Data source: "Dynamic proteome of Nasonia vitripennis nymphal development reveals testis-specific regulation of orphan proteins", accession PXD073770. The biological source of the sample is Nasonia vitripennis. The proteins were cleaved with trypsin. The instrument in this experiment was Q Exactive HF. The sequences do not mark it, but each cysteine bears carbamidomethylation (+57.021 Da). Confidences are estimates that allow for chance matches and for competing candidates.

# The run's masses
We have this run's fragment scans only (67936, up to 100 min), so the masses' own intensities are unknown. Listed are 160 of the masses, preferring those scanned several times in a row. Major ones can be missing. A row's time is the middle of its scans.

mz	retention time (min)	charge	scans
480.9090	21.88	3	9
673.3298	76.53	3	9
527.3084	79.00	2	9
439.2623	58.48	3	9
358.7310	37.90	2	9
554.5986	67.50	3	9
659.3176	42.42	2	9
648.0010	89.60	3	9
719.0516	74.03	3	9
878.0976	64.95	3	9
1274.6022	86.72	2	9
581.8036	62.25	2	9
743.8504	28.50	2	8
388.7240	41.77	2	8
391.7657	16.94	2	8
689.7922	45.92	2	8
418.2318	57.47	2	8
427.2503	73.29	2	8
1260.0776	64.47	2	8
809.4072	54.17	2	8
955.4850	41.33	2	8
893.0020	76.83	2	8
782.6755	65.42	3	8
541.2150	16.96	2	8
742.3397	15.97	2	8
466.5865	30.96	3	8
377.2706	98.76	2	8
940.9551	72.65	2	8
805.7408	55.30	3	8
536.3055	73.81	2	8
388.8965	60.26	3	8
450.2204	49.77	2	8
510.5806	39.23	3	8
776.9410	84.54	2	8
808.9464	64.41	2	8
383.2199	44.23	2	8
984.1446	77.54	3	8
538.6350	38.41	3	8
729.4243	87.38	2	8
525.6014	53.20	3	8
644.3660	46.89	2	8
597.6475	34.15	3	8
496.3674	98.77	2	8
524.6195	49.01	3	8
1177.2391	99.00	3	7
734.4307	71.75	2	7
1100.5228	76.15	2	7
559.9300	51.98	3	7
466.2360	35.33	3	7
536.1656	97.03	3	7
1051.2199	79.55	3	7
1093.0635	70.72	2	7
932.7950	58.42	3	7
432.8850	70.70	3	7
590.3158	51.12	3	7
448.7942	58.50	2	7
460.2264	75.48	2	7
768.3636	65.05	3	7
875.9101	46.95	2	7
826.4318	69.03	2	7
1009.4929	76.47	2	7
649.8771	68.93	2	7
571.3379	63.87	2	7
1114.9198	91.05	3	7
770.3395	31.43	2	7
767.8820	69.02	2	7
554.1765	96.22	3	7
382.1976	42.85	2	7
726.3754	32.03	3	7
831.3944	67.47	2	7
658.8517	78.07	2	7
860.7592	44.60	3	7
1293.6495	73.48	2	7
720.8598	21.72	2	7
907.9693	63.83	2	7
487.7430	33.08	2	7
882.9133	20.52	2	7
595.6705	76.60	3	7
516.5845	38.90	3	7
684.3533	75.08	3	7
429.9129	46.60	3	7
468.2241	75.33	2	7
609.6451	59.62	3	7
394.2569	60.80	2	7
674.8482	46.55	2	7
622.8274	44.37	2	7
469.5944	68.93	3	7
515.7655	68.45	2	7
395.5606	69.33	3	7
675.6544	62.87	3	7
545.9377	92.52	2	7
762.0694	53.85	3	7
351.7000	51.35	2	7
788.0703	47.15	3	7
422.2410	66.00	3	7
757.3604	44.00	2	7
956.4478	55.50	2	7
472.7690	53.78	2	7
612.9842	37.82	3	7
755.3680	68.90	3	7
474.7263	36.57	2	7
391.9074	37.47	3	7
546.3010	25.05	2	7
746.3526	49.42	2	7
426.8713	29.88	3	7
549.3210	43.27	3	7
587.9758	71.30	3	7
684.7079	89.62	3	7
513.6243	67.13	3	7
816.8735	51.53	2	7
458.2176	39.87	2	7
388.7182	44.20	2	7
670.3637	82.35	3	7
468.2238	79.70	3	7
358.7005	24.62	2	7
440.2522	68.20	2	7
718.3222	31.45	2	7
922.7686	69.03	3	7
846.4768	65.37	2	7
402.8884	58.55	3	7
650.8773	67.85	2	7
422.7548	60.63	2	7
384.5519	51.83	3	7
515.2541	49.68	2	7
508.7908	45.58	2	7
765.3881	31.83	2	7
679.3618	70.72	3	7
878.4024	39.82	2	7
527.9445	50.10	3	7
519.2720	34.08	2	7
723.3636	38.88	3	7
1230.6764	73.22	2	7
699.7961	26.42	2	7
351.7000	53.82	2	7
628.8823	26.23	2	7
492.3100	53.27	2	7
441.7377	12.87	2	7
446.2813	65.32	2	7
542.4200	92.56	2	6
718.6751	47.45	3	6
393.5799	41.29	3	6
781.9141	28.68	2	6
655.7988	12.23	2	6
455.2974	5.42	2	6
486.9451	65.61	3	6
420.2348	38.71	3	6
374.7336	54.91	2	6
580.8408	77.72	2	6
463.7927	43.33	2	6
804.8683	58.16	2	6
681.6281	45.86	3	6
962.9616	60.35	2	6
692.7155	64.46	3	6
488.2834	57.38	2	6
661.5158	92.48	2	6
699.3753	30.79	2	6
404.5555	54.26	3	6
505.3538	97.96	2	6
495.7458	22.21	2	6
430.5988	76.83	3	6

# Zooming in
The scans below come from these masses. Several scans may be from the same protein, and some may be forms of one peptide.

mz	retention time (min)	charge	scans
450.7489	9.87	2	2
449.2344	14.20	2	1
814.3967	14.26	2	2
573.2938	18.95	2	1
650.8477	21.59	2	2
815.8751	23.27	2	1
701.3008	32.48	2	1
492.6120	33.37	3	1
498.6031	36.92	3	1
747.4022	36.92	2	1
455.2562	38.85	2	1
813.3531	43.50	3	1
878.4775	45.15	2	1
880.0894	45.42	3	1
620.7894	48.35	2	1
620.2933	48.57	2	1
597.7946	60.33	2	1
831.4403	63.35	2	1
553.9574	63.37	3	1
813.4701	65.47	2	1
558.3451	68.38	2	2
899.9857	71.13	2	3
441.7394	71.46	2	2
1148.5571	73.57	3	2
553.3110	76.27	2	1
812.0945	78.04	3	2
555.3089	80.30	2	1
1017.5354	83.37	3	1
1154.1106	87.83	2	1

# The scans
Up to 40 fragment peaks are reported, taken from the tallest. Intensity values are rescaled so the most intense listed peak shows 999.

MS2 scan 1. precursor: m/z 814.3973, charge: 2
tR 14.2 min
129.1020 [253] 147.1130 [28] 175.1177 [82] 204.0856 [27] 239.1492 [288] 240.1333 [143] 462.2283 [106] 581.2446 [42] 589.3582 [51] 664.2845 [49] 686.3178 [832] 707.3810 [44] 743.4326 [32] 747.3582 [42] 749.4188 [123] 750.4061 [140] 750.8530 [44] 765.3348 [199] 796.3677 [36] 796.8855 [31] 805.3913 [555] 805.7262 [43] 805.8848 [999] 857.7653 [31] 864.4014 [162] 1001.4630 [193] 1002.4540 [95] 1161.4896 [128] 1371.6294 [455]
Peak labels: 175.1177 y1, 462.2283 y4, 664.2845 y6, 765.3348 y7, 864.4014 y8, 1001.4630 y9, 1161.4896 y10, 581.2446 y10^2+, 1371.6294 y12, 686.3178 y12^2+, 239.1492 b2-18, 240.1333 b2-17, 747.3582 b6-17, 805.3913 parent-18^2+, 805.8848 parent-17^2+
Suggested sequence: QKPLCHVTSDETGR [very high, 99%]
Protein: Nodal modulator 1 (100118729, A0A7M7H8G7)

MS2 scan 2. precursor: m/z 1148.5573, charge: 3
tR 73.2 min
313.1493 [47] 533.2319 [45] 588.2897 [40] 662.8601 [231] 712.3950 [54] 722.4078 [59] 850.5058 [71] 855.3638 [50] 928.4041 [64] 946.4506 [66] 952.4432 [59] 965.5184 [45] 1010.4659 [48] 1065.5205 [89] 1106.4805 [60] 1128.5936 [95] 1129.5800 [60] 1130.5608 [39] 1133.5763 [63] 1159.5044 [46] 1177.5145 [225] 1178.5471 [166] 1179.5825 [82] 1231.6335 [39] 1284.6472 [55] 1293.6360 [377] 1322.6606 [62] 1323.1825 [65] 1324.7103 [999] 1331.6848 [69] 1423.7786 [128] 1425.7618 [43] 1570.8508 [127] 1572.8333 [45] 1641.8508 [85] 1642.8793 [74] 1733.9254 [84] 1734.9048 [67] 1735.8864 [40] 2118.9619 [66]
Peak labels: 722.4078 y6, 850.5058 y7, 965.5184 y8, 1128.5936 y9, 1324.7103 y11, 662.8601 y11^2+, 1423.7786 y12, 712.3950 y12^2+, 1570.8508 y13, 1733.9254 y14, 1133.5763 y19^2+, 588.2897 b6, 946.4506 b9, 1106.4805 b10, 1177.5145 b11, 855.3638 b16^2+, 2118.9619 b19, 1159.5044 b11-18, 928.4041 b17-17^2+, 313.1493 internal PNT, 533.2319 internal PNTGY
Suggested sequence: SGSLKDQTECAPNTGYYFVPVYDKGEYLLK with an M+1 precursor [high, 90%]
Protein: Nodal modulator 1 (100118729, A0A7M7H8G7)

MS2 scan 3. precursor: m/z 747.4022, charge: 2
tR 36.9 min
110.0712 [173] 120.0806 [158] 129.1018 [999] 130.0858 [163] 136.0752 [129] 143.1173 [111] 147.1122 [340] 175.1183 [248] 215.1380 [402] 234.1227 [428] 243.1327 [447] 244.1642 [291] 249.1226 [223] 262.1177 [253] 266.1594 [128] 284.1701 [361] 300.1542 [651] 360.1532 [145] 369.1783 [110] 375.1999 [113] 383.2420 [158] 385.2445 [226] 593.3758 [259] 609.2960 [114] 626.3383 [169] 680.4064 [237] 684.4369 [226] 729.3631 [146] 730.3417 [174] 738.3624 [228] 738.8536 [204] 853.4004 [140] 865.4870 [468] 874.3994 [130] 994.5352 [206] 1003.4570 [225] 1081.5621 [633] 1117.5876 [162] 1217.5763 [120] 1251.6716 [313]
Peak labels: 147.1122 y1, 284.1701 y2, 383.2420 y3, 593.3758 y5, 680.4064 y6, 865.4870 y8, 994.5352 y9, 1081.5621 y10, 1251.6716 y12, 626.3383 y12^2+, 243.1327 b2, 300.1542 b3, 129.1018 y1-18, 130.0858 y1-17, 266.1594 y2-18, 215.1380 a2, 110.0712 imm(H)
Suggested sequence: IEGLSEGQSPIVHK [very high, 99%]
Protein: Nodal modulator 1 (100118729, A0A7M7H8G7)

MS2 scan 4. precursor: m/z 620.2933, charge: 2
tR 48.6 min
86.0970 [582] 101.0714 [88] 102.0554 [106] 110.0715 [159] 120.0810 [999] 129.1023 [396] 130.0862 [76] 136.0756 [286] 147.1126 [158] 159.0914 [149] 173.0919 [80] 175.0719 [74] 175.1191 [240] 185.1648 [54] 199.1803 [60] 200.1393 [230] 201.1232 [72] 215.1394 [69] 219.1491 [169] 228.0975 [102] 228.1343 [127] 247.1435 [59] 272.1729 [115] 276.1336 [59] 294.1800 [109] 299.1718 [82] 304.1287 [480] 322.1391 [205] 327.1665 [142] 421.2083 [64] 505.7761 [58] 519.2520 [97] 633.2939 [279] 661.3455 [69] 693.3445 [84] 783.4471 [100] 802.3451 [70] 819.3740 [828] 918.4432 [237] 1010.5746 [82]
Peak labels: 175.1191 y1, 519.2520 y4, 633.2939 y5, 819.3740 y6, 918.4432 y7, 175.0719 b2, 322.1391 b3, 421.2083 b4, 802.3451 y6-17, 304.1287 b3-18, 219.1491 internal FV-28, 247.1435 internal FV, 102.0554 imm(E), 120.0810 imm(F), 159.0914 imm(W)
Suggested sequence: SSFVWNTNER [very high, 99%]
Protein: Nodal modulator 1 (100118729, A0A7M7H8G7)

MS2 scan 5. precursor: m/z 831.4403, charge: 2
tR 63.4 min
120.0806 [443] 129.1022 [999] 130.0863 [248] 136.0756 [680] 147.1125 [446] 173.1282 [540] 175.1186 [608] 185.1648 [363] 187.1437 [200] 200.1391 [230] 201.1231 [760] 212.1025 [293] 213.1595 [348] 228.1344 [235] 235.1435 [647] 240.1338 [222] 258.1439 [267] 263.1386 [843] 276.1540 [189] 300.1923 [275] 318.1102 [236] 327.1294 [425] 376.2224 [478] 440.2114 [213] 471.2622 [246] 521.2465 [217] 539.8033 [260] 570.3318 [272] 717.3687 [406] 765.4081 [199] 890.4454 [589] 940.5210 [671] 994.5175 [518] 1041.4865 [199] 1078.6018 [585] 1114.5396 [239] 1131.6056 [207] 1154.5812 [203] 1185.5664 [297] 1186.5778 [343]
Peak labels: 147.1125 y1, 276.1540 y2, 890.4454 y7, 1114.5396 y9, 1185.5664 y10, 263.1386 b2, 376.2224 b3, 129.1022 y1-18, 130.0863 y1-17, 258.1439 y2-18, 235.1435 a2, 136.0756 imm(Y), 1186.5778 y10 isotope
Suggested sequence: YVLVASHPSWLMEK with an M+2 precursor [very high, 99%]
Protein: Nodal modulator 1 (100118729, A0A7M7H8G7)

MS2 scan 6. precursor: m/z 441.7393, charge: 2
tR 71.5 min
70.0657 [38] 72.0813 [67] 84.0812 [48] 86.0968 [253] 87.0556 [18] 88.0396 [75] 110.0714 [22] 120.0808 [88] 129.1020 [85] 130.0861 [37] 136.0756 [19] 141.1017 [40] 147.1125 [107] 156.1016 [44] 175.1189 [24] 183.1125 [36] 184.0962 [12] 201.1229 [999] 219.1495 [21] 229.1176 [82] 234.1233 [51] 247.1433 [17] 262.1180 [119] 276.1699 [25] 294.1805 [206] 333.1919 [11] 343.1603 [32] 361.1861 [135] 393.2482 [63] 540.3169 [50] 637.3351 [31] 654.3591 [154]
Peak labels: 147.1125 y1, 294.1805 y2, 393.2482 y3, 540.3169 y4, 654.3591 y5, 229.1176 b2, 343.1603 b3, 129.1020 y1-18, 130.0861 y1-17, 276.1699 y2-18, 637.3351 y5-17, 88.0396 a1, 201.1229 a2, 219.1495 internal FV-28, 234.1233 internal NF-28, 247.1433 internal FV, 262.1180 internal NF, 361.1861 internal NFV, 72.0813 imm(V), 84.0812 imm(K-17), 86.0968 imm(L/I), 87.0556 imm(N), 120.0808 imm(F)
Suggested sequence: DINFVFK [very high, 99%]
Protein: Nodal modulator 1 (100118729, A0A7M7H8G7)

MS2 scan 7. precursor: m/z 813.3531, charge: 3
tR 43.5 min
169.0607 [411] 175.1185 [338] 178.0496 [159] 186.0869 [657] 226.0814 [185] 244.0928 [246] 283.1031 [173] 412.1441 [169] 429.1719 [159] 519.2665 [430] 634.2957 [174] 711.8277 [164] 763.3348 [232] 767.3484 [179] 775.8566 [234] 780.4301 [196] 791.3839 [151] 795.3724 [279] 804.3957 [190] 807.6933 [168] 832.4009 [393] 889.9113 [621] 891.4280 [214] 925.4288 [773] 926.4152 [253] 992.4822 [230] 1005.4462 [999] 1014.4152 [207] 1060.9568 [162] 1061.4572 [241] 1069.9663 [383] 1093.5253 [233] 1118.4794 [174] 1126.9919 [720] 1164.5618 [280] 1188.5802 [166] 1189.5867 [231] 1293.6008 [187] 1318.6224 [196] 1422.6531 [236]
Peak labels: 175.1185 y1, 519.2665 y4, 634.2957 y5, 763.3348 y6, 891.4280 y7, 992.4822 y8, 1093.5253 y9, 1164.5618 y10, 1293.6008 y11, 1422.6531 y12, 711.8277 y12^2+, 775.8566 y13^2+, 832.4009 y14^2+, 889.9113 y15^2+, 925.4288 y16^2+, 1005.4462 y17^2+, 1069.9663 y18^2+, 1126.9919 y19^2+, 186.0869 b2, 429.1719 b4, 767.3484 y13-17^2+, 1060.9568 y18-18^2+, 1061.4572 y18-17^2+, 1118.4794 y19-17^2+, 169.0607 b2-17, 283.1031 b3-17, 412.1441 b4-17, 226.0814 internal NE-18, 244.0928 internal NE
Suggested sequence: GQNECADLQEEATTKEDGTWR [very high, 99%]
Protein: Nodal modulator 1 (100118729, A0A7M7H8G7)

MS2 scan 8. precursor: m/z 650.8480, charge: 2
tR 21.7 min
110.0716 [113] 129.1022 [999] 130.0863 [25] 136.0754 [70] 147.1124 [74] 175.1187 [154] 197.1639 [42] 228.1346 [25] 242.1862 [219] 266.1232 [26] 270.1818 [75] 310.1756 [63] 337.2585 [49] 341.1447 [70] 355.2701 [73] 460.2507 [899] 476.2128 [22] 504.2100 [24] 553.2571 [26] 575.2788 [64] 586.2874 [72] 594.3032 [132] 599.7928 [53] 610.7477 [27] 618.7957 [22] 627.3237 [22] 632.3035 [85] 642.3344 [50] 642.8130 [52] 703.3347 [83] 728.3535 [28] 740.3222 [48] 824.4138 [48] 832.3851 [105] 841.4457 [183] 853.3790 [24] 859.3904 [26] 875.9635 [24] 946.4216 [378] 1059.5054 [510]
Peak labels: 175.1187 y1, 460.2507 y4, 575.2788 y5, 703.3347 y6, 832.3851 y7, 946.4216 y8, 1059.5054 y9, 594.3032 y10^2+, 242.1862 b2, 355.2701 b3, 841.4457 b7, 337.2585 b3-18, 824.4138 b7-17, 642.3344 parent-17^2+, 228.1346 internal LN, 341.1447 internal QDP
Suggested sequence: LKLNEQDPSTR [very high, 99%]
Protein: Nodal modulator 1 (100118729, A0A7M7H8G7)

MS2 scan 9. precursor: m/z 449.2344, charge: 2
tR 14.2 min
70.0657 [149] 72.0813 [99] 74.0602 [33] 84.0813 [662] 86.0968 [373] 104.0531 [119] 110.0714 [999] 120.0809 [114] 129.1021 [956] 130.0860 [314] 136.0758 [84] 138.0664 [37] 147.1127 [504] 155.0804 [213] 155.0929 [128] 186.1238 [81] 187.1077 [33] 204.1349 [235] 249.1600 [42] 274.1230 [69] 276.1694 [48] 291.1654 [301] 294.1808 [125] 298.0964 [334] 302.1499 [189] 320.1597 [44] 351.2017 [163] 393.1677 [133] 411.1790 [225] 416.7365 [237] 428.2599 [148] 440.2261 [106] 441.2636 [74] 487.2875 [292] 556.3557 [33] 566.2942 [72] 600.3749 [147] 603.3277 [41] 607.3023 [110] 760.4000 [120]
Peak labels: 147.1127 y1, 204.1349 y2, 291.1654 y3, 487.2875 y5, 600.3749 y6, 760.4000 y7, 298.0964 b2, 411.1790 b3, 607.3023 b5, 129.1021 y1-18, 130.0860 y1-17, 186.1238 y2-18, 187.1077 y2-17, 393.1677 b3-18, 440.2261 parent-18^2+, 274.1230 internal CL, 70.0657 imm(P), 72.0813 imm(V), 84.0813 imm(K-17), 86.0968 imm(L/I), 110.0714 imm(H)
Suggested sequence: HCLPVSGK [very high, 99%]
Protein: Nodal modulator 1 (100118729, A0A7M7H8G7)

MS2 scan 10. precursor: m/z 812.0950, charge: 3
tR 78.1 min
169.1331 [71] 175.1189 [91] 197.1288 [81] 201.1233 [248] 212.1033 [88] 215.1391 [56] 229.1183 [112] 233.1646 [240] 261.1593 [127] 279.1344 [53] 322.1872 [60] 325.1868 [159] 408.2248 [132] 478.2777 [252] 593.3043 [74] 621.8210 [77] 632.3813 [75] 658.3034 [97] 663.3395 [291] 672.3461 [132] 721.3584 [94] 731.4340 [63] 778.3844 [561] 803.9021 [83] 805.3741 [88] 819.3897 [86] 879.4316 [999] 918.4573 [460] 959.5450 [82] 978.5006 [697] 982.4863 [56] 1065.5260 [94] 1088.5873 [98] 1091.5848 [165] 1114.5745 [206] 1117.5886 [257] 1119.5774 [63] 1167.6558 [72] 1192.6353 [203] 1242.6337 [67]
Peak labels: 175.1189 y1, 322.1872 y2, 478.2777 y4, 593.3043 y5, 721.3584 y6, 778.3844 y7, 879.4316 y8, 978.5006 y9, 1091.5848 y10, 1192.6353 y11, 261.1593 b2, 819.3897 b7, 918.4573 b8, 1114.5745 b10, 1242.6337 b11, 621.8210 b11^2+, 672.3461 b12^2+, 663.3395 b12-18^2+, 233.1646 a2, 169.1331 internal VP-28, 197.1288 internal VP, 201.1233 internal VT, 215.1391 internal TL, 229.1183 internal EV, 325.1868 internal PVQ
Suggested sequence: IFGEDKEVPVQTLVTGQDGVFR [very high, 99%]
Protein: Nodal modulator 1 (100118729, A0A7M7H8G7)

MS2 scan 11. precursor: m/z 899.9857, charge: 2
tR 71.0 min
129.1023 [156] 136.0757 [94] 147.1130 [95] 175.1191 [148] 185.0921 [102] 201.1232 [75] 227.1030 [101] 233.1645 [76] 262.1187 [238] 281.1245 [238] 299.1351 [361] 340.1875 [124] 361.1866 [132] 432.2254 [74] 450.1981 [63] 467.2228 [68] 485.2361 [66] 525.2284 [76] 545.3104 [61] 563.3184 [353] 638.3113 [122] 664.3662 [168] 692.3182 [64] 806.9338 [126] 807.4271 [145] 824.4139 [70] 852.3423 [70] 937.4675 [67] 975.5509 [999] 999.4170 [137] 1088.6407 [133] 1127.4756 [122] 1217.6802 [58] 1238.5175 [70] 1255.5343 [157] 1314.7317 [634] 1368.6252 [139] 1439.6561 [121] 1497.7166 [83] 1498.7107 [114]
Peak labels: 147.1130 y1, 563.3184 y5, 664.3662 y6, 975.5509 y9, 1088.6407 y10, 1217.6802 y11, 1314.7317 y12, 806.9338 y15^2+, 485.2361 b5, 824.4139 b8, 129.1023 y1-18, 545.3104 y5-18, 467.2228 b5-18, 185.0921 internal SP, 227.1030 internal PE, 281.1245 internal PSN-18, 299.1351 internal PSN, 340.1875 internal PEL, 525.2284 internal PSNPE, 638.3113 internal PSNPEL
Suggested sequence: VSPSNPELPTITPATFK [very high, 99%]
Protein: Nodal modulator 1 (100118729, A0A7M7H8G7)

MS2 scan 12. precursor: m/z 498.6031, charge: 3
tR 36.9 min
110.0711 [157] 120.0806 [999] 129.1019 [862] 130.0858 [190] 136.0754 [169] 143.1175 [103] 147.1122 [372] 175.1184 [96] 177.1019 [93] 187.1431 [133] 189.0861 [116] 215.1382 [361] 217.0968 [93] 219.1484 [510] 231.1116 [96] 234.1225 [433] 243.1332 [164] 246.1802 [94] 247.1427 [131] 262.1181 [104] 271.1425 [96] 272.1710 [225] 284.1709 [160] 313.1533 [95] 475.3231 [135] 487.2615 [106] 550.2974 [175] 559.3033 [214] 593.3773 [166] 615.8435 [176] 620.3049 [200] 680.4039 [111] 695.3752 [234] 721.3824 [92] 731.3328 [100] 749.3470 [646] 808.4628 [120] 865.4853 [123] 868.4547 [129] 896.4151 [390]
Same neutral mass as scan 3, in a different charge state and at about the same time. Recurring here: that scan's b2, y1, y2, y5, y6 and y8.
Peak labels: 147.1122 y1, 284.1709 y2, 593.3773 y5, 680.4039 y6, 808.4628 y7, 865.4853 y8, 243.1332 b2, 129.1019 y1-18, 130.0858 y1-17, 215.1382 a2, 110.0711 imm(H)
Suggested sequence: IEGLSEGQSPIVHK [very high, 99%]
Protein: Nodal modulator 1 (100118729, A0A7M7H8G7)

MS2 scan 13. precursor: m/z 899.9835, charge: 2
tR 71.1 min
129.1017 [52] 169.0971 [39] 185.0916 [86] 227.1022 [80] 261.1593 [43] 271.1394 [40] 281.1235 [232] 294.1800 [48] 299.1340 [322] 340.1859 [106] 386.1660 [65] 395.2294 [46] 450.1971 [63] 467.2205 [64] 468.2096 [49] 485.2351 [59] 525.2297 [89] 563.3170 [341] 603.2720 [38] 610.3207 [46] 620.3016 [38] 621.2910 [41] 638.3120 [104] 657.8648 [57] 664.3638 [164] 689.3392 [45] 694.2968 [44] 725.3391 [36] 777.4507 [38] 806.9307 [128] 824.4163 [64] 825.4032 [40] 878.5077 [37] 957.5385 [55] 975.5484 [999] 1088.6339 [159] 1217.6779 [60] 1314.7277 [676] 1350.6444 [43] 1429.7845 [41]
Same precursor as scan 11 and at about the same time. Recurring here: that scan's b8, y5, y6, y9, y10, y11, y12 and y15^2+.
Peak labels: 294.1800 y2, 395.2294 y3, 563.3170 y5, 664.3638 y6, 777.4507 y7, 975.5484 y9, 1088.6339 y10, 1217.6779 y11, 1314.7277 y12, 657.8648 y12^2+, 806.9307 y15^2+, 485.2351 b5, 824.4163 b8, 129.1017 y1-18, 957.5385 y9-18, 169.0971 b2-18, 467.2205 b5-18, 468.2096 b5-17, 694.2968 b7-17, 185.0916 internal SP, 227.1022 internal PE, 281.1235 internal PSN-18, 299.1340 internal PSN, 340.1859 internal PEL, 386.1660 internal SPSN, 525.2297 internal PSNPE, 638.3120 internal PSNPEL
Suggested sequence: VSPSNPELPTITPATFK [very high, 99%]
Protein: Nodal modulator 1 (100118729, A0A7M7H8G7)

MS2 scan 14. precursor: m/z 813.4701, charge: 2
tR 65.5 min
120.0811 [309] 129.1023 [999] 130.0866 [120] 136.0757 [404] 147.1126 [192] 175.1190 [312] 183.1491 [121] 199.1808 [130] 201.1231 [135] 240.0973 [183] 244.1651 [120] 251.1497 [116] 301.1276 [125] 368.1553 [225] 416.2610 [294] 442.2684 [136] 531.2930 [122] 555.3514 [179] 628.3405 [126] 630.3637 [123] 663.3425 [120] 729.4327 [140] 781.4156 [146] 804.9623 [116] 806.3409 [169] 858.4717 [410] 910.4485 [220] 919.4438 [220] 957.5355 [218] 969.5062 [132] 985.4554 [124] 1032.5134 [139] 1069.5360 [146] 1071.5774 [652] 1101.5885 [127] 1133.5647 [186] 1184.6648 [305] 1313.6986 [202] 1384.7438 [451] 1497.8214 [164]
Peak labels: 175.1190 y1, 416.2610 y4, 531.2930 y5, 630.3637 y6, 729.4327 y7, 858.4717 y8, 957.5355 y9, 1071.5774 y10, 1184.6648 y11, 1313.6986 y12, 1384.7438 y13, 1497.8214 y14, 442.2684 b4, 555.3514 b5, 804.9623 parent-17^2+
Suggested sequence: KLAEINVEVVDLAGR [high, 90%]
Protein: Nodal modulator 1 (100118729, A0A7M7H8G7)

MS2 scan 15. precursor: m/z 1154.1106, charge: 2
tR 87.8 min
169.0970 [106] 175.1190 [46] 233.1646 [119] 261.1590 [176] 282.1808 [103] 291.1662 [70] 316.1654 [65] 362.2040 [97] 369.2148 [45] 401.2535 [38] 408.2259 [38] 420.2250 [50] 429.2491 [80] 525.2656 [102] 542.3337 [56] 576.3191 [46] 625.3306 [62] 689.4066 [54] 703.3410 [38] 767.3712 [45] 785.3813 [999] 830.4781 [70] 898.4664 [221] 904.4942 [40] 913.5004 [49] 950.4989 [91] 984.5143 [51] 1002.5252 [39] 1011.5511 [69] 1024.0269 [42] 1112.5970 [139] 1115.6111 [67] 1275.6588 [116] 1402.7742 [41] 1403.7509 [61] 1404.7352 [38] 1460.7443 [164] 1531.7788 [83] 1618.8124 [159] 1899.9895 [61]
Peak labels: 291.1662 y3, 362.2040 y4, 525.2656 y5, 785.3813 y7, 898.4664 y8, 1011.5511 y9, 1112.5970 y10, 1275.6588 y11, 1460.7443 y13, 1531.7788 y14, 1618.8124 y15, 1899.9895 y18, 950.4989 y18^2+, 1024.0269 y19^2+, 261.1590 b2, 408.2259 b3, 576.3191 b5, 689.4066 b6, 904.4942 b9, 767.3712 y7-18, 233.1646 a2, 169.0970 internal PA, 282.1808 internal PAL, 316.1654 internal FPA, 369.2148 internal PALS, 429.2491 internal LFPA
Suggested sequence: FLFPALSAGQYTIIPYYAGSK [very high, 99%]
Protein: Nodal modulator 1 (100118729, A0A7M7H8G7)

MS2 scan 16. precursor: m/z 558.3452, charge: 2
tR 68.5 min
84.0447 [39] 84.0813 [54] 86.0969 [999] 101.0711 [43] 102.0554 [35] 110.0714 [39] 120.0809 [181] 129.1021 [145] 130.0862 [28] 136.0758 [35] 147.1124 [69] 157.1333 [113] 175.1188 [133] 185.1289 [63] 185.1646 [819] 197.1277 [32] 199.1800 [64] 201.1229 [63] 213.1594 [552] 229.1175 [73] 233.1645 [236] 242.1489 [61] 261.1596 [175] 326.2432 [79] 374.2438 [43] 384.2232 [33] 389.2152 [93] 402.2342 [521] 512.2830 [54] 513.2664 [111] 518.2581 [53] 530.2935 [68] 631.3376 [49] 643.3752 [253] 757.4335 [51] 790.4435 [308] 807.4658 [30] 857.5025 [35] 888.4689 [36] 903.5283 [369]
Peak labels: 147.1124 y1, 402.2342 y4, 530.2935 y5, 643.3752 y6, 790.4435 y7, 903.5283 y8, 213.1594 b2, 326.2432 b3, 129.1021 y1-18, 130.0862 y1-17, 201.1229 y2-17, 384.2232 y4-18, 512.2830 y5-18, 513.2664 y5-17, 185.1646 a2, 233.1645 internal LF-28, 242.1489 internal IQ, 261.1596 internal LF, 374.2438 internal LFI, 389.2152 internal FIQ, 84.0447 imm(Q-17), 84.0813 imm(K-17), 86.0969 imm(L/I), 101.0711 imm(Q), 120.0809 imm(F)
Suggested sequence: LVLFIQPSAK [very high, 99%]
Protein: Nodal modulator 1 (100118729, A0A7M7H8G7)

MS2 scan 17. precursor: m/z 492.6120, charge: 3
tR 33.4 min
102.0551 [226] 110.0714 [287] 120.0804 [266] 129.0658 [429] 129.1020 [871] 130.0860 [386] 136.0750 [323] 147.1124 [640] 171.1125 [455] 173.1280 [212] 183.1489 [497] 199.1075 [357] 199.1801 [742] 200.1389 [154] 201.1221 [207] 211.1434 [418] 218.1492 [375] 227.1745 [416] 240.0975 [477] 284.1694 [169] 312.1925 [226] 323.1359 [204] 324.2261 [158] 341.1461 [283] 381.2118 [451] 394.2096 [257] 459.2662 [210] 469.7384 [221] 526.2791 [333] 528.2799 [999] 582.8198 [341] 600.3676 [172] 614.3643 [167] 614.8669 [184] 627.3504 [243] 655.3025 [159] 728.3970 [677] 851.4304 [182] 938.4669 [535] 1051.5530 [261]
Peak labels: 147.1124 y1, 284.1694 y2, 851.4304 y7, 938.4669 y8, 469.7384 y8^2+, 1051.5530 y9, 526.2791 y9^2+, 582.8198 y10^2+, 199.1075 b2, 312.1925 b3, 129.1020 y1-18, 130.0860 y1-17, 171.1125 a2, 324.2261 internal PII, 102.0551 imm(E), 110.0714 imm(H)
Suggested sequence: TPIILSSTEHIHK [very high, 99%]
Protein: Nodal modulator 1 (100118729, A0A7M7H8G7)
Likely interfering peptide: EQTVFYAK [z=2] - 218.1492 y2, 381.2118 y3, 528.2799 y4, 627.3504 y5, 728.3970 y6

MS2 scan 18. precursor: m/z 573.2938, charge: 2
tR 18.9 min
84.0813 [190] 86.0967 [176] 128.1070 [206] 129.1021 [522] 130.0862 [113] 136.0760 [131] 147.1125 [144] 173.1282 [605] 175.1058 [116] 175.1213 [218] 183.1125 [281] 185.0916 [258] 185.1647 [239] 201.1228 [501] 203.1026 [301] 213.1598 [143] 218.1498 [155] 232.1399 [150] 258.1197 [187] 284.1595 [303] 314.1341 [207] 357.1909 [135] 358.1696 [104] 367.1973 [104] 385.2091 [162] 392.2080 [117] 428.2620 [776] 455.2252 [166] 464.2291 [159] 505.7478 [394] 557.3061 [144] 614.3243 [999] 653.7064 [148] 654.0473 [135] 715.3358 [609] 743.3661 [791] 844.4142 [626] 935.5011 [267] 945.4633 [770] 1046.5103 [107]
Peak labels: 175.1213 y1, 232.1399 y2, 428.2620 y4, 557.3061 y5, 614.3243 y6, 743.3661 y7, 844.4142 y8, 945.4633 y9, 1046.5103 y10, 201.1228 b2, 464.2291 y9-18^2+, 183.1125 b2-18, 284.1595 b3-18, 385.2091 b4-18, 173.1282 a2, 175.1058 internal TT-28, 185.0916 internal TT-18, 203.1026 internal TT
Suggested sequence: VTTTEGEPVGR [very high, 99%]
Protein: Nodal modulator 1 (100118729, A0A7M7H8G7)

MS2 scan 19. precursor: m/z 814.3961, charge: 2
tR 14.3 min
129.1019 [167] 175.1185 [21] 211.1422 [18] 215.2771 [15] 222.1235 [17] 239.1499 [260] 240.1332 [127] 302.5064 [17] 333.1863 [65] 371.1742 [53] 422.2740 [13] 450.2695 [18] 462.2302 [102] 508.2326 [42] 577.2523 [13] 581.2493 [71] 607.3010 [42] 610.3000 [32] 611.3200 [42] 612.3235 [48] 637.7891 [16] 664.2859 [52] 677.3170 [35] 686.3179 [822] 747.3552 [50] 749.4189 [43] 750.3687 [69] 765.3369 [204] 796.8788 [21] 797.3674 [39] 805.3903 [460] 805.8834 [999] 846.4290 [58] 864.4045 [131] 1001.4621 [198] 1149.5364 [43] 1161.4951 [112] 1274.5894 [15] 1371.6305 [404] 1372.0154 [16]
The same precursor as scan 1 and at about the same time. The peaks in common include that scan's y6, y7, y8, y9, y10, y10^2+, y12 and y12^2+.
Peak labels: 175.1185 y1, 333.1863 y3, 462.2302 y4, 577.2523 y5, 664.2859 y6, 765.3369 y7, 864.4045 y8, 1001.4621 y9, 1161.4951 y10, 581.2493 y10^2+, 1274.5894 y11, 637.7891 y11^2+, 1371.6305 y12, 686.3179 y12^2+, 750.3687 y13^2+, 677.3170 y12-18^2+, 239.1499 b2-18, 240.1332 b2-17, 450.2695 b4-17, 610.3000 b5-17, 747.3552 b6-17, 846.4290 b7-17, 1149.5364 b10-17, 805.3903 parent-18^2+, 805.8834 parent-17^2+, 211.1422 internal PL, 371.1742 internal PLC, 508.2326 internal PLCH, 607.3010 internal PLCHV
Suggested sequence: QKPLCHVTSDETGR [very high, 99%]
Protein: Nodal modulator 1 (100118729, A0A7M7H8G7)

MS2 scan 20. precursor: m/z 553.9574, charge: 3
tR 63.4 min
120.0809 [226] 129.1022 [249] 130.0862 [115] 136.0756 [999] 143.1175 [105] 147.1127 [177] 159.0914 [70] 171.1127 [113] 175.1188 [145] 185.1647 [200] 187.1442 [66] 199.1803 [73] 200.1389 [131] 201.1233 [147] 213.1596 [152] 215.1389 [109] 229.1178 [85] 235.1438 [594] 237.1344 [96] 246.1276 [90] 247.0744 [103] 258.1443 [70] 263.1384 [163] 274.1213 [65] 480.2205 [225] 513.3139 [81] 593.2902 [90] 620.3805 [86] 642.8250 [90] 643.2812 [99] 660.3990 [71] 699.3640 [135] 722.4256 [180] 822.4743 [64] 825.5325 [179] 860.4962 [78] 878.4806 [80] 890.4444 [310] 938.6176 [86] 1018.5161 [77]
Peak labels: 147.1127 y1, 890.4444 y7, 593.2902 y10^2+, 642.8250 y11^2+, 699.3640 y12^2+, 263.1384 b2, 129.1022 y1-18, 130.0862 y1-17, 258.1443 y2-18, 235.1438 a2, 143.1175 internal VA-28, 171.1127 internal VA, 185.1647 internal VL-28, 213.1596 internal VL, 136.0756 imm(Y), 159.0914 imm(W)
Suggested sequence: YVLVASHPSWLMEK [high, 90%]
Protein: Nodal modulator 1 (100118729, A0A7M7H8G7)

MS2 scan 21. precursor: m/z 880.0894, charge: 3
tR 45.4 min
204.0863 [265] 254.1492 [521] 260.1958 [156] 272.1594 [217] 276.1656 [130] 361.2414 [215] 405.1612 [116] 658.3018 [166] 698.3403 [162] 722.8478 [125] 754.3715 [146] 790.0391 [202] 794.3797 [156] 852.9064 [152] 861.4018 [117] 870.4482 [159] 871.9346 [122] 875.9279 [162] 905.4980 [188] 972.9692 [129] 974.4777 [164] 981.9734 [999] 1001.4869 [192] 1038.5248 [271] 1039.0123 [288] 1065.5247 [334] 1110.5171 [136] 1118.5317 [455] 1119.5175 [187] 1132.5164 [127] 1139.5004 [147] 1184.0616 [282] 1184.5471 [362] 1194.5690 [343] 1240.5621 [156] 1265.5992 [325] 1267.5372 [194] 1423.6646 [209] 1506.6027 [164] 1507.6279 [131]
Peak labels: 260.1958 y2, 361.2414 y3, 905.4980 y8, 1065.5247 y9, 1194.5690 y10, 1265.5992 y11, 754.3715 y13^2+, 875.9279 y15^2+, 981.9734 y17^2+, 1038.5248 y18^2+, 1118.5317 y19^2+, 1184.0616 y20^2+, 272.1594 b3, 722.8478 b13^2+, 1139.5004 b20^2+, 972.9692 y17-18^2+, 254.1492 b3-18, 658.3018 b6-18, 405.1612 internal IMC, 698.3403 internal PDKDNK
Suggested sequence: GTIMCLPDKDNKAECSETQVTLK [very high, 99%]
Protein: Nodal modulator 1 (100118729, A0A7M7H8G7)

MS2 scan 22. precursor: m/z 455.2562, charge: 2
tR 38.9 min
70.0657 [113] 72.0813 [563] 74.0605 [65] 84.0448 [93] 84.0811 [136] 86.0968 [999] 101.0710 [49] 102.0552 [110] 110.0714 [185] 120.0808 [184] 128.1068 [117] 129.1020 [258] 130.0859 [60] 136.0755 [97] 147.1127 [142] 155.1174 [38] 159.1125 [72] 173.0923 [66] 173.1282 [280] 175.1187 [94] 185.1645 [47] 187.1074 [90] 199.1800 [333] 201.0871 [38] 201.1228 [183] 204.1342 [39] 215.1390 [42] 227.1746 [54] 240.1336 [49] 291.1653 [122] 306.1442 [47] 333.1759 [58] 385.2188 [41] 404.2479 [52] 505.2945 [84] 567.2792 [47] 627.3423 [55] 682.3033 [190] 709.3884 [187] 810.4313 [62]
Peak labels: 147.1127 y1, 204.1342 y2, 291.1653 y3, 404.2479 y4, 505.2945 y5, 709.3884 y7, 810.4313 y8, 201.1228 b2, 129.1020 y1-18, 130.0859 y1-17, 187.1074 y2-17, 240.1336 b3-18, 173.1282 a2, 215.1390 internal TI, 306.1442 internal TGF, 72.0813 imm(V), 74.0605 imm(T), 84.0811 imm(K-17), 86.0968 imm(L/I), 120.0808 imm(F)
Suggested sequence: VTGFTISGK [very high, 99%]
Protein: Nodal modulator 1 (100118729, A0A7M7H8G7)

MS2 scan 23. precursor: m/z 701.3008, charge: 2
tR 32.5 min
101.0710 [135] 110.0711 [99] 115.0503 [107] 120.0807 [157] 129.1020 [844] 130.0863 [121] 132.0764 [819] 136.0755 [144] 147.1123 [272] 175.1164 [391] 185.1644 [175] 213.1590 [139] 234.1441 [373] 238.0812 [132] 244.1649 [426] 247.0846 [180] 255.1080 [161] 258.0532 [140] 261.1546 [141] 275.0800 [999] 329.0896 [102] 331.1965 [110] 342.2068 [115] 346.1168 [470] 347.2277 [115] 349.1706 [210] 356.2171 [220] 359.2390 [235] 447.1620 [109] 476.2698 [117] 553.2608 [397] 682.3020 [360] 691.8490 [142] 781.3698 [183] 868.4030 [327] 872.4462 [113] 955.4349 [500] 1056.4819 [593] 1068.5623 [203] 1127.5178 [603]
Peak labels: 147.1123 y1, 234.1441 y2, 349.1706 y3, 553.2608 y5, 682.3020 y6, 781.3698 y7, 868.4030 y8, 955.4349 y9, 1056.4819 y10, 1127.5178 y11, 275.0800 b2, 346.1168 b3, 447.1620 b4, 129.1020 y1-18, 130.0863 y1-17, 258.0532 b2-17, 329.0896 b3-17, 247.0846 a2, 120.0807 imm(F)
Suggested sequence: NCATSSVEGFDSK [very high, 99%]
Protein: Nodal modulator 1 (100118729, A0A7M7H8G7)

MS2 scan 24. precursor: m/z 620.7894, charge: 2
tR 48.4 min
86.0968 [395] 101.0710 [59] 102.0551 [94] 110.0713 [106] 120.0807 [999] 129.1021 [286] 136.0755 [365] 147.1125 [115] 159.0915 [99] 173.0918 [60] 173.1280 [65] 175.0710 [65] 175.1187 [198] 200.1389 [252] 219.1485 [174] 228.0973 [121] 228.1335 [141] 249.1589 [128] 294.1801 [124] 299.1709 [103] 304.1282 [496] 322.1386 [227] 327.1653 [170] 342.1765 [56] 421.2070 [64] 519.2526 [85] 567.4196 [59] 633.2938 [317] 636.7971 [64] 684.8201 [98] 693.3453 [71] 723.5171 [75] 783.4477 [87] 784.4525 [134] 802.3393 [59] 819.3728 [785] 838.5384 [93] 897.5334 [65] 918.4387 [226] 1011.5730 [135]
Peak labels: 175.1187 y1, 519.2526 y4, 633.2938 y5, 819.3728 y6, 918.4387 y7, 175.0710 b2, 322.1386 b3, 421.2070 b4, 802.3393 y6-17, 304.1282 b3-18, 102.0551 imm(E), 120.0807 imm(F), 159.0915 imm(W)
Suggested sequence: SSFVWNTNER with an M+1 precursor [very high, 99%]
Protein: Nodal modulator 1 (100118729, A0A7M7H8G7)

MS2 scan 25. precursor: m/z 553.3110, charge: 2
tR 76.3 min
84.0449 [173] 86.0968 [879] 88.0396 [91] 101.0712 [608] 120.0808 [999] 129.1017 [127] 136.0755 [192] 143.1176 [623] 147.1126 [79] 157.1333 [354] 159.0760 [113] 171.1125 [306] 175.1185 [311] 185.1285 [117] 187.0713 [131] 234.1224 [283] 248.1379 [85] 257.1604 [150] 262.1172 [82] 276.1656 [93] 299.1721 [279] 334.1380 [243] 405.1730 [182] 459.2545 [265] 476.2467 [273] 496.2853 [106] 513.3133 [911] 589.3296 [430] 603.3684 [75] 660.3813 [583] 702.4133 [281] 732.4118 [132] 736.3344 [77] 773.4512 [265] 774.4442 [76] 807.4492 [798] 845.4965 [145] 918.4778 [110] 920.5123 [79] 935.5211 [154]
Peak labels: 175.1185 y1, 513.3133 y4, 257.1604 y4^2+, 660.3813 y5, 807.4492 y6, 171.1125 b2, 299.1721 b3, 496.2853 y4-17, 918.4778 y7-17, 143.1176 a2, 84.0449 imm(Q-17), 86.0968 imm(L/I), 101.0712 imm(Q), 120.0808 imm(F)
Suggested sequence: GLQFFPLQR [very high, 99%]
Protein: Nodal modulator 1 (100118729, A0A7M7H8G7)

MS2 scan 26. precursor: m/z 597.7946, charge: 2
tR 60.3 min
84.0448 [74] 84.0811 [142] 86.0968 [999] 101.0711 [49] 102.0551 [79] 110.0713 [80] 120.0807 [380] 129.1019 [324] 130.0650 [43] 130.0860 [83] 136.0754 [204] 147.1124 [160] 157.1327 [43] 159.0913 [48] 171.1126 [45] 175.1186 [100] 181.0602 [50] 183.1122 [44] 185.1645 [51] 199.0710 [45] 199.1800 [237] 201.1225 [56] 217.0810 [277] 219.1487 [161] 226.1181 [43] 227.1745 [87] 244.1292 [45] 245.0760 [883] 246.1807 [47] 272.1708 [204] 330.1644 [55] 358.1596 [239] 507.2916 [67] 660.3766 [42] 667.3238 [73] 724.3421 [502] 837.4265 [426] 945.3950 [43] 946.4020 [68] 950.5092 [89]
Peak labels: 147.1124 y1, 246.1807 y2, 507.2916 y5, 667.3238 y6, 724.3421 y7, 837.4265 y8, 950.5092 y9, 245.0760 b2, 358.1596 b3, 129.1019 y1-18, 130.0860 y1-17, 217.0810 a2, 330.1644 a3, 171.1126 internal LG, 199.1800 internal IL-28, 227.1745 internal IL, 84.0448 imm(E-18), 84.0811 imm(K-17), 86.0968 imm(L/I), 102.0551 imm(E), 120.0807 imm(F)
Suggested sequence: DEILGCGGFVK [very high, 99%]
Protein: Nodal modulator 1 (100118729, A0A7M7H8G7)

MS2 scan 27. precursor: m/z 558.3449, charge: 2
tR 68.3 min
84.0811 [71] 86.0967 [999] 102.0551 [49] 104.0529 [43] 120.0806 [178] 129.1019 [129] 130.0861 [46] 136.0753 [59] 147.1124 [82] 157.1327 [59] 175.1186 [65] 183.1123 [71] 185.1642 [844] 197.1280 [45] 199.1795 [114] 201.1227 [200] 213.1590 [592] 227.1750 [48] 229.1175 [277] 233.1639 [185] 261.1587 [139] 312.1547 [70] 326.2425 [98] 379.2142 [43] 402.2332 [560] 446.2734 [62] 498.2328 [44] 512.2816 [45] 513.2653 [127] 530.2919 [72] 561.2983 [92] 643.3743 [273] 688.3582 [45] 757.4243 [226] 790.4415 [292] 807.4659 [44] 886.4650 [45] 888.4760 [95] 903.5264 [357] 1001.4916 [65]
Same precursor as scan 16 and at about the same time. The peaks in common include that scan's b2, b3, y1, y4, y5, y6, y7 and y8.
Peak labels: 147.1124 y1, 402.2332 y4, 530.2919 y5, 643.3743 y6, 790.4415 y7, 903.5264 y8, 213.1590 b2, 326.2425 b3, 129.1019 y1-18, 130.0861 y1-17, 201.1227 y2-17, 512.2816 y5-18, 513.2653 y5-17, 185.1642 a2, 233.1639 internal LF-28, 261.1587 internal LF, 84.0811 imm(K-17), 86.0967 imm(L/I), 120.0806 imm(F)
Suggested sequence: LVLFIQPSAK [very high, 99%]
Protein: Nodal modulator 1 (100118729, A0A7M7H8G7)
Likely interfering peptide: LDEPVDWIK [z=2] - 229.1175 b2, 446.2734 y3, 561.2983 y4, 757.4243 y6, 886.4650 y7, 1001.4916 y8

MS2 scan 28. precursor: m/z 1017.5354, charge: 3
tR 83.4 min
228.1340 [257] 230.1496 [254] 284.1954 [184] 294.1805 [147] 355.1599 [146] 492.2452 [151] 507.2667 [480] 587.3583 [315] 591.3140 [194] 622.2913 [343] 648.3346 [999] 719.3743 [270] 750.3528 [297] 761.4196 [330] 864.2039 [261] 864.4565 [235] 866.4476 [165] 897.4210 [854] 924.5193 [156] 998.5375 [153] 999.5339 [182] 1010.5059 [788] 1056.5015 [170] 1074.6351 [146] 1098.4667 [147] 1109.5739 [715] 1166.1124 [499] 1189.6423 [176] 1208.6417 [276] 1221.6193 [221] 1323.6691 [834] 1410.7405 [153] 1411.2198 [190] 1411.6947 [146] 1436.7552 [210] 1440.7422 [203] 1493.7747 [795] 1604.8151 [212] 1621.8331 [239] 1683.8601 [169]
Peak labels: 294.1805 y2, 648.3346 y5, 761.4196 y6, 1074.6351 y9, 1189.6423 y10, 1440.7422 y12, 1166.1124 y20^2+, 230.1496 b2, 492.2452 b4, 591.3140 b5, 719.3743 b6, 1221.6193 y21-17^2+, 355.1599 internal PQE
Suggested sequence: TKFDVQPSEFIFAVNHDSLILPQEFK with an M+1 precursor [high, 90%]
Protein: Nodal modulator 1 (100118729, A0A7M7H8G7)

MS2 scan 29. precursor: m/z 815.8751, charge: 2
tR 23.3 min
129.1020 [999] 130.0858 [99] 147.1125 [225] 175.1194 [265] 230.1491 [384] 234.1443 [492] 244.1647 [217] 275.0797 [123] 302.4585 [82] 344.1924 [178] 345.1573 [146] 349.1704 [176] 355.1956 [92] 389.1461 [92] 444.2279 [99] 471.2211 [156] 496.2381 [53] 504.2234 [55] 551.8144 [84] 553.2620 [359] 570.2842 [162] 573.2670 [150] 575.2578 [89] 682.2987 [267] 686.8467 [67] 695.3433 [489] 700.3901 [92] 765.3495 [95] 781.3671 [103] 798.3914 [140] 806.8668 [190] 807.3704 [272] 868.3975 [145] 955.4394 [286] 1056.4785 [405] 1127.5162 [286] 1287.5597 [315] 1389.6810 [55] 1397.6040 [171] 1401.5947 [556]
Compared with scan 23, the neutral mass is about 229.15 Da heavier. Shared peaks include that scan's y3, y5, y6, y7, y8, y9, y10 and y11. Moved by the same mass: scan 23's b2 to 504.2234 (b4 here), b3 to 575.2578 (b5 here).
Peak labels: 147.1125 y1, 234.1443 y2, 349.1704 y3, 496.2381 y4, 553.2620 y5, 682.2987 y6, 781.3671 y7, 868.3975 y8, 955.4394 y9, 1056.4785 y10, 1127.5162 y11, 1287.5597 y12, 1401.5947 y13, 765.3495 y14^2+, 230.1491 b2, 344.1924 b3, 504.2234 b4, 575.2578 b5, 1397.6040 b13, 129.1020 y1-18, 130.0858 y1-17, 806.8668 parent-18^2+, 807.3704 parent-17^2+, 275.0797 internal NC
Suggested sequence: TKNCATSSVEGFDSK [very high, 99%]
Protein: Nodal modulator 1 (100118729, A0A7M7H8G7)

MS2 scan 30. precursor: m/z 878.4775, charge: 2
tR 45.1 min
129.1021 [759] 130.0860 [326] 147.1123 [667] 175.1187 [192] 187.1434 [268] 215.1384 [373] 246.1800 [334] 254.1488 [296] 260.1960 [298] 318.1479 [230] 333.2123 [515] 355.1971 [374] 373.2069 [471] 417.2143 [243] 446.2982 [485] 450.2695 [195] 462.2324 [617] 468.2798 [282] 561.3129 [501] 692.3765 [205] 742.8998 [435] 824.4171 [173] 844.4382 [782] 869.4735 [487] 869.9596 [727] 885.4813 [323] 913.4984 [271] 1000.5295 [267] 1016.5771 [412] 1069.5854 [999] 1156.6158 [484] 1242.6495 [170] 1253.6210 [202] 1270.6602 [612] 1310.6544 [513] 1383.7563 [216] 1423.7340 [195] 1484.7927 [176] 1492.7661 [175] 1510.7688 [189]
Peak labels: 147.1123 y1, 246.1800 y2, 333.2123 y3, 446.2982 y4, 844.4382 y8, 1069.5854 y10, 1156.6158 y11, 1270.6602 y12, 692.3765 y13^2+, 1484.7927 y14, 742.8998 y14^2+, 373.2069 b4, 1310.6544 b13, 1423.7340 b14, 1510.7688 b15, 129.1021 y1-18, 130.0860 y1-17, 254.1488 b3-18, 355.1971 b4-18, 468.2798 b5-18, 1492.7661 b15-18, 869.4735 parent-18^2+, 869.9596 parent-17^2+, 187.1434 internal TI-28, 215.1384 internal TI
Suggested sequence: GTITLNSPKPADDISVK [very high, 99%]
Protein: Nodal modulator 1 (100118729, A0A7M7H8G7)

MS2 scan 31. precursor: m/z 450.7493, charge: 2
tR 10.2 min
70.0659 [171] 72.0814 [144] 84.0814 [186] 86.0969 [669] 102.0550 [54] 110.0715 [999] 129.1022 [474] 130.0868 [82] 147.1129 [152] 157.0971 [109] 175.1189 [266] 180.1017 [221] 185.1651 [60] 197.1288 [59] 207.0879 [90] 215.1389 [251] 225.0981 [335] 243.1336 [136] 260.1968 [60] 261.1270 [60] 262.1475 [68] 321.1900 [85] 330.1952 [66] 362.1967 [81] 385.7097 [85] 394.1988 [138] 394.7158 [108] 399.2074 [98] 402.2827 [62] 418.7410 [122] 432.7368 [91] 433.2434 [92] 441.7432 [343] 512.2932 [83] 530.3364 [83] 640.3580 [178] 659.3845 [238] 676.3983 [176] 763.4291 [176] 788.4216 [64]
Peak labels: 175.1189 y1, 676.3983 y6, 763.4291 y7, 225.0981 b2, 659.3845 y6-17, 330.1952 y6-17^2+, 207.0879 b2-18, 441.7432 parent-18^2+, 72.0814 imm(V), 110.0715 imm(H)
Suggested sequence: HSTTVTVR [high, 90%]
Protein: Nodal modulator 1 (100118729, A0A7M7H8G7)

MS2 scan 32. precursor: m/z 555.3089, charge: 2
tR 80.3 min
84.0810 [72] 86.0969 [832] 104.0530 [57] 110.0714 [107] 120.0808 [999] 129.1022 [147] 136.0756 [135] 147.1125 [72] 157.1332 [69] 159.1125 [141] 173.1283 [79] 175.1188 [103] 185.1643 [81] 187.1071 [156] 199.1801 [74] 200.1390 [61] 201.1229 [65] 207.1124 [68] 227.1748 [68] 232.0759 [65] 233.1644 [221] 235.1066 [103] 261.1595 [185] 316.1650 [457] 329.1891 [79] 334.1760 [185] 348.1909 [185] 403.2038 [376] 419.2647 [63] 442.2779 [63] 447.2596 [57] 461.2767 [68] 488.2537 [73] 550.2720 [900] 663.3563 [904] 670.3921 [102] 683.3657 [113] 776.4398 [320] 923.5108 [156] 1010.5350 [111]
Peak labels: 175.1188 y1, 403.2038 y4, 550.2720 y5, 663.3563 y6, 776.4398 y7, 923.5108 y8, 1010.5350 y9, 187.1071 b2, 334.1760 b3, 447.2596 b4, 316.1650 b3-18, 159.1125 a2, 419.2647 a4, 199.1801 internal LL-28, 207.1124 internal SF-28, 227.1748 internal LL, 233.1644 internal FL-28, 235.1066 internal SF, 261.1595 internal FL, 348.1909 internal SFL, 461.2767 internal SFLL, 86.0969 imm(L/I), 120.0808 imm(F)
Suggested sequence: VSFLLFGNGR [very high, 99%]
Protein: Nodal modulator 1 (100118729, A0A7M7H8G7)

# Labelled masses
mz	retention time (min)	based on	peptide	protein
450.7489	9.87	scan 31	HSTTVTVR	Nodal modulator 1 (A0A7M7H8G7)
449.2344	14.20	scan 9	HCLPVSGK	Nodal modulator 1 (A0A7M7H8G7)
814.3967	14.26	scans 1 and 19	QKPLCHVTSDETGR	Nodal modulator 1 (A0A7M7H8G7)
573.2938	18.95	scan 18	VTTTEGEPVGR	Nodal modulator 1 (A0A7M7H8G7)
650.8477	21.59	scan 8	LKLNEQDPSTR	Nodal modulator 1 (A0A7M7H8G7)
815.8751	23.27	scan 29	TKNCATSSVEGFDSK	Nodal modulator 1 (A0A7M7H8G7)
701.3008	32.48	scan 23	NCATSSVEGFDSK	Nodal modulator 1 (A0A7M7H8G7)
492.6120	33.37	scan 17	TPIILSSTEHIHK	Nodal modulator 1 (A0A7M7H8G7)
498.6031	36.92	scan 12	IEGLSEGQSPIVHK	Nodal modulator 1 (A0A7M7H8G7)
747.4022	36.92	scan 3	IEGLSEGQSPIVHK	Nodal modulator 1 (A0A7M7H8G7)
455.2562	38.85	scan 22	VTGFTISGK	Nodal modulator 1 (A0A7M7H8G7)
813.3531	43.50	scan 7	GQNECADLQEEATTKEDGTWR	Nodal modulator 1 (A0A7M7H8G7)
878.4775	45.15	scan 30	GTITLNSPKPADDISVK	Nodal modulator 1 (A0A7M7H8G7)
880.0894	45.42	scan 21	GTIMCLPDKDNKAECSETQVTLK	Nodal modulator 1 (A0A7M7H8G7)
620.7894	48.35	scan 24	SSFVWNTNER with an M+1 precursor	Nodal modulator 1 (A0A7M7H8G7)
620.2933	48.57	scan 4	SSFVWNTNER	Nodal modulator 1 (A0A7M7H8G7)
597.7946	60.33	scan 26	DEILGCGGFVK	Nodal modulator 1 (A0A7M7H8G7)
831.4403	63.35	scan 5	YVLVASHPSWLMEK with an M+2 precursor	Nodal modulator 1 (A0A7M7H8G7)
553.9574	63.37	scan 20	YVLVASHPSWLMEK	Nodal modulator 1 (A0A7M7H8G7)
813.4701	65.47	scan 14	KLAEINVEVVDLAGR	Nodal modulator 1 (A0A7M7H8G7)
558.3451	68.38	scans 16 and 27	LVLFIQPSAK	Nodal modulator 1 (A0A7M7H8G7)
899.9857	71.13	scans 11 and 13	VSPSNPELPTITPATFK	Nodal modulator 1 (A0A7M7H8G7)
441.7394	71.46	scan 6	DINFVFK	Nodal modulator 1 (A0A7M7H8G7)
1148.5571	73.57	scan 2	SGSLKDQTECAPNTGYYFVPVYDKGEYLLK with an M+1 precursor	Nodal modulator 1 (A0A7M7H8G7)
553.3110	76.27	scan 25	GLQFFPLQR	Nodal modulator 1 (A0A7M7H8G7)
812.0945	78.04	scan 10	IFGEDKEVPVQTLVTGQDGVFR	Nodal modulator 1 (A0A7M7H8G7)
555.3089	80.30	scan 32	VSFLLFGNGR	Nodal modulator 1 (A0A7M7H8G7)
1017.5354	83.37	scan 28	TKFDVQPSEFIFAVNHDSLILPQEFK with an M+1 precursor	Nodal modulator 1 (A0A7M7H8G7)
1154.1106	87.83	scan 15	FLFPALSAGQYTIIPYYAGSK	Nodal modulator 1 (A0A7M7H8G7)

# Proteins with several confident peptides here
- Scans 1, 2, 3, 4, 5, 6, 7, 8, 9, 10, 11, 12, 13, 14, 15, 16, 17, 18, 19, 20, 21, 22, 23, 24, 25, 26, 27, 28, 29, 30, 31 and 32: 26 peptides of Nodal modulator 1 (100118729, A0A7M7H8G7). These scans cover residues 26-36, 54-83, 113-119, 173-194, 216-321, 381-397, 460-468, 491-513, 612-619, 633-686, 721-730, 767-788, 824-838, 940-960 and 974-984 of its 1210 residues.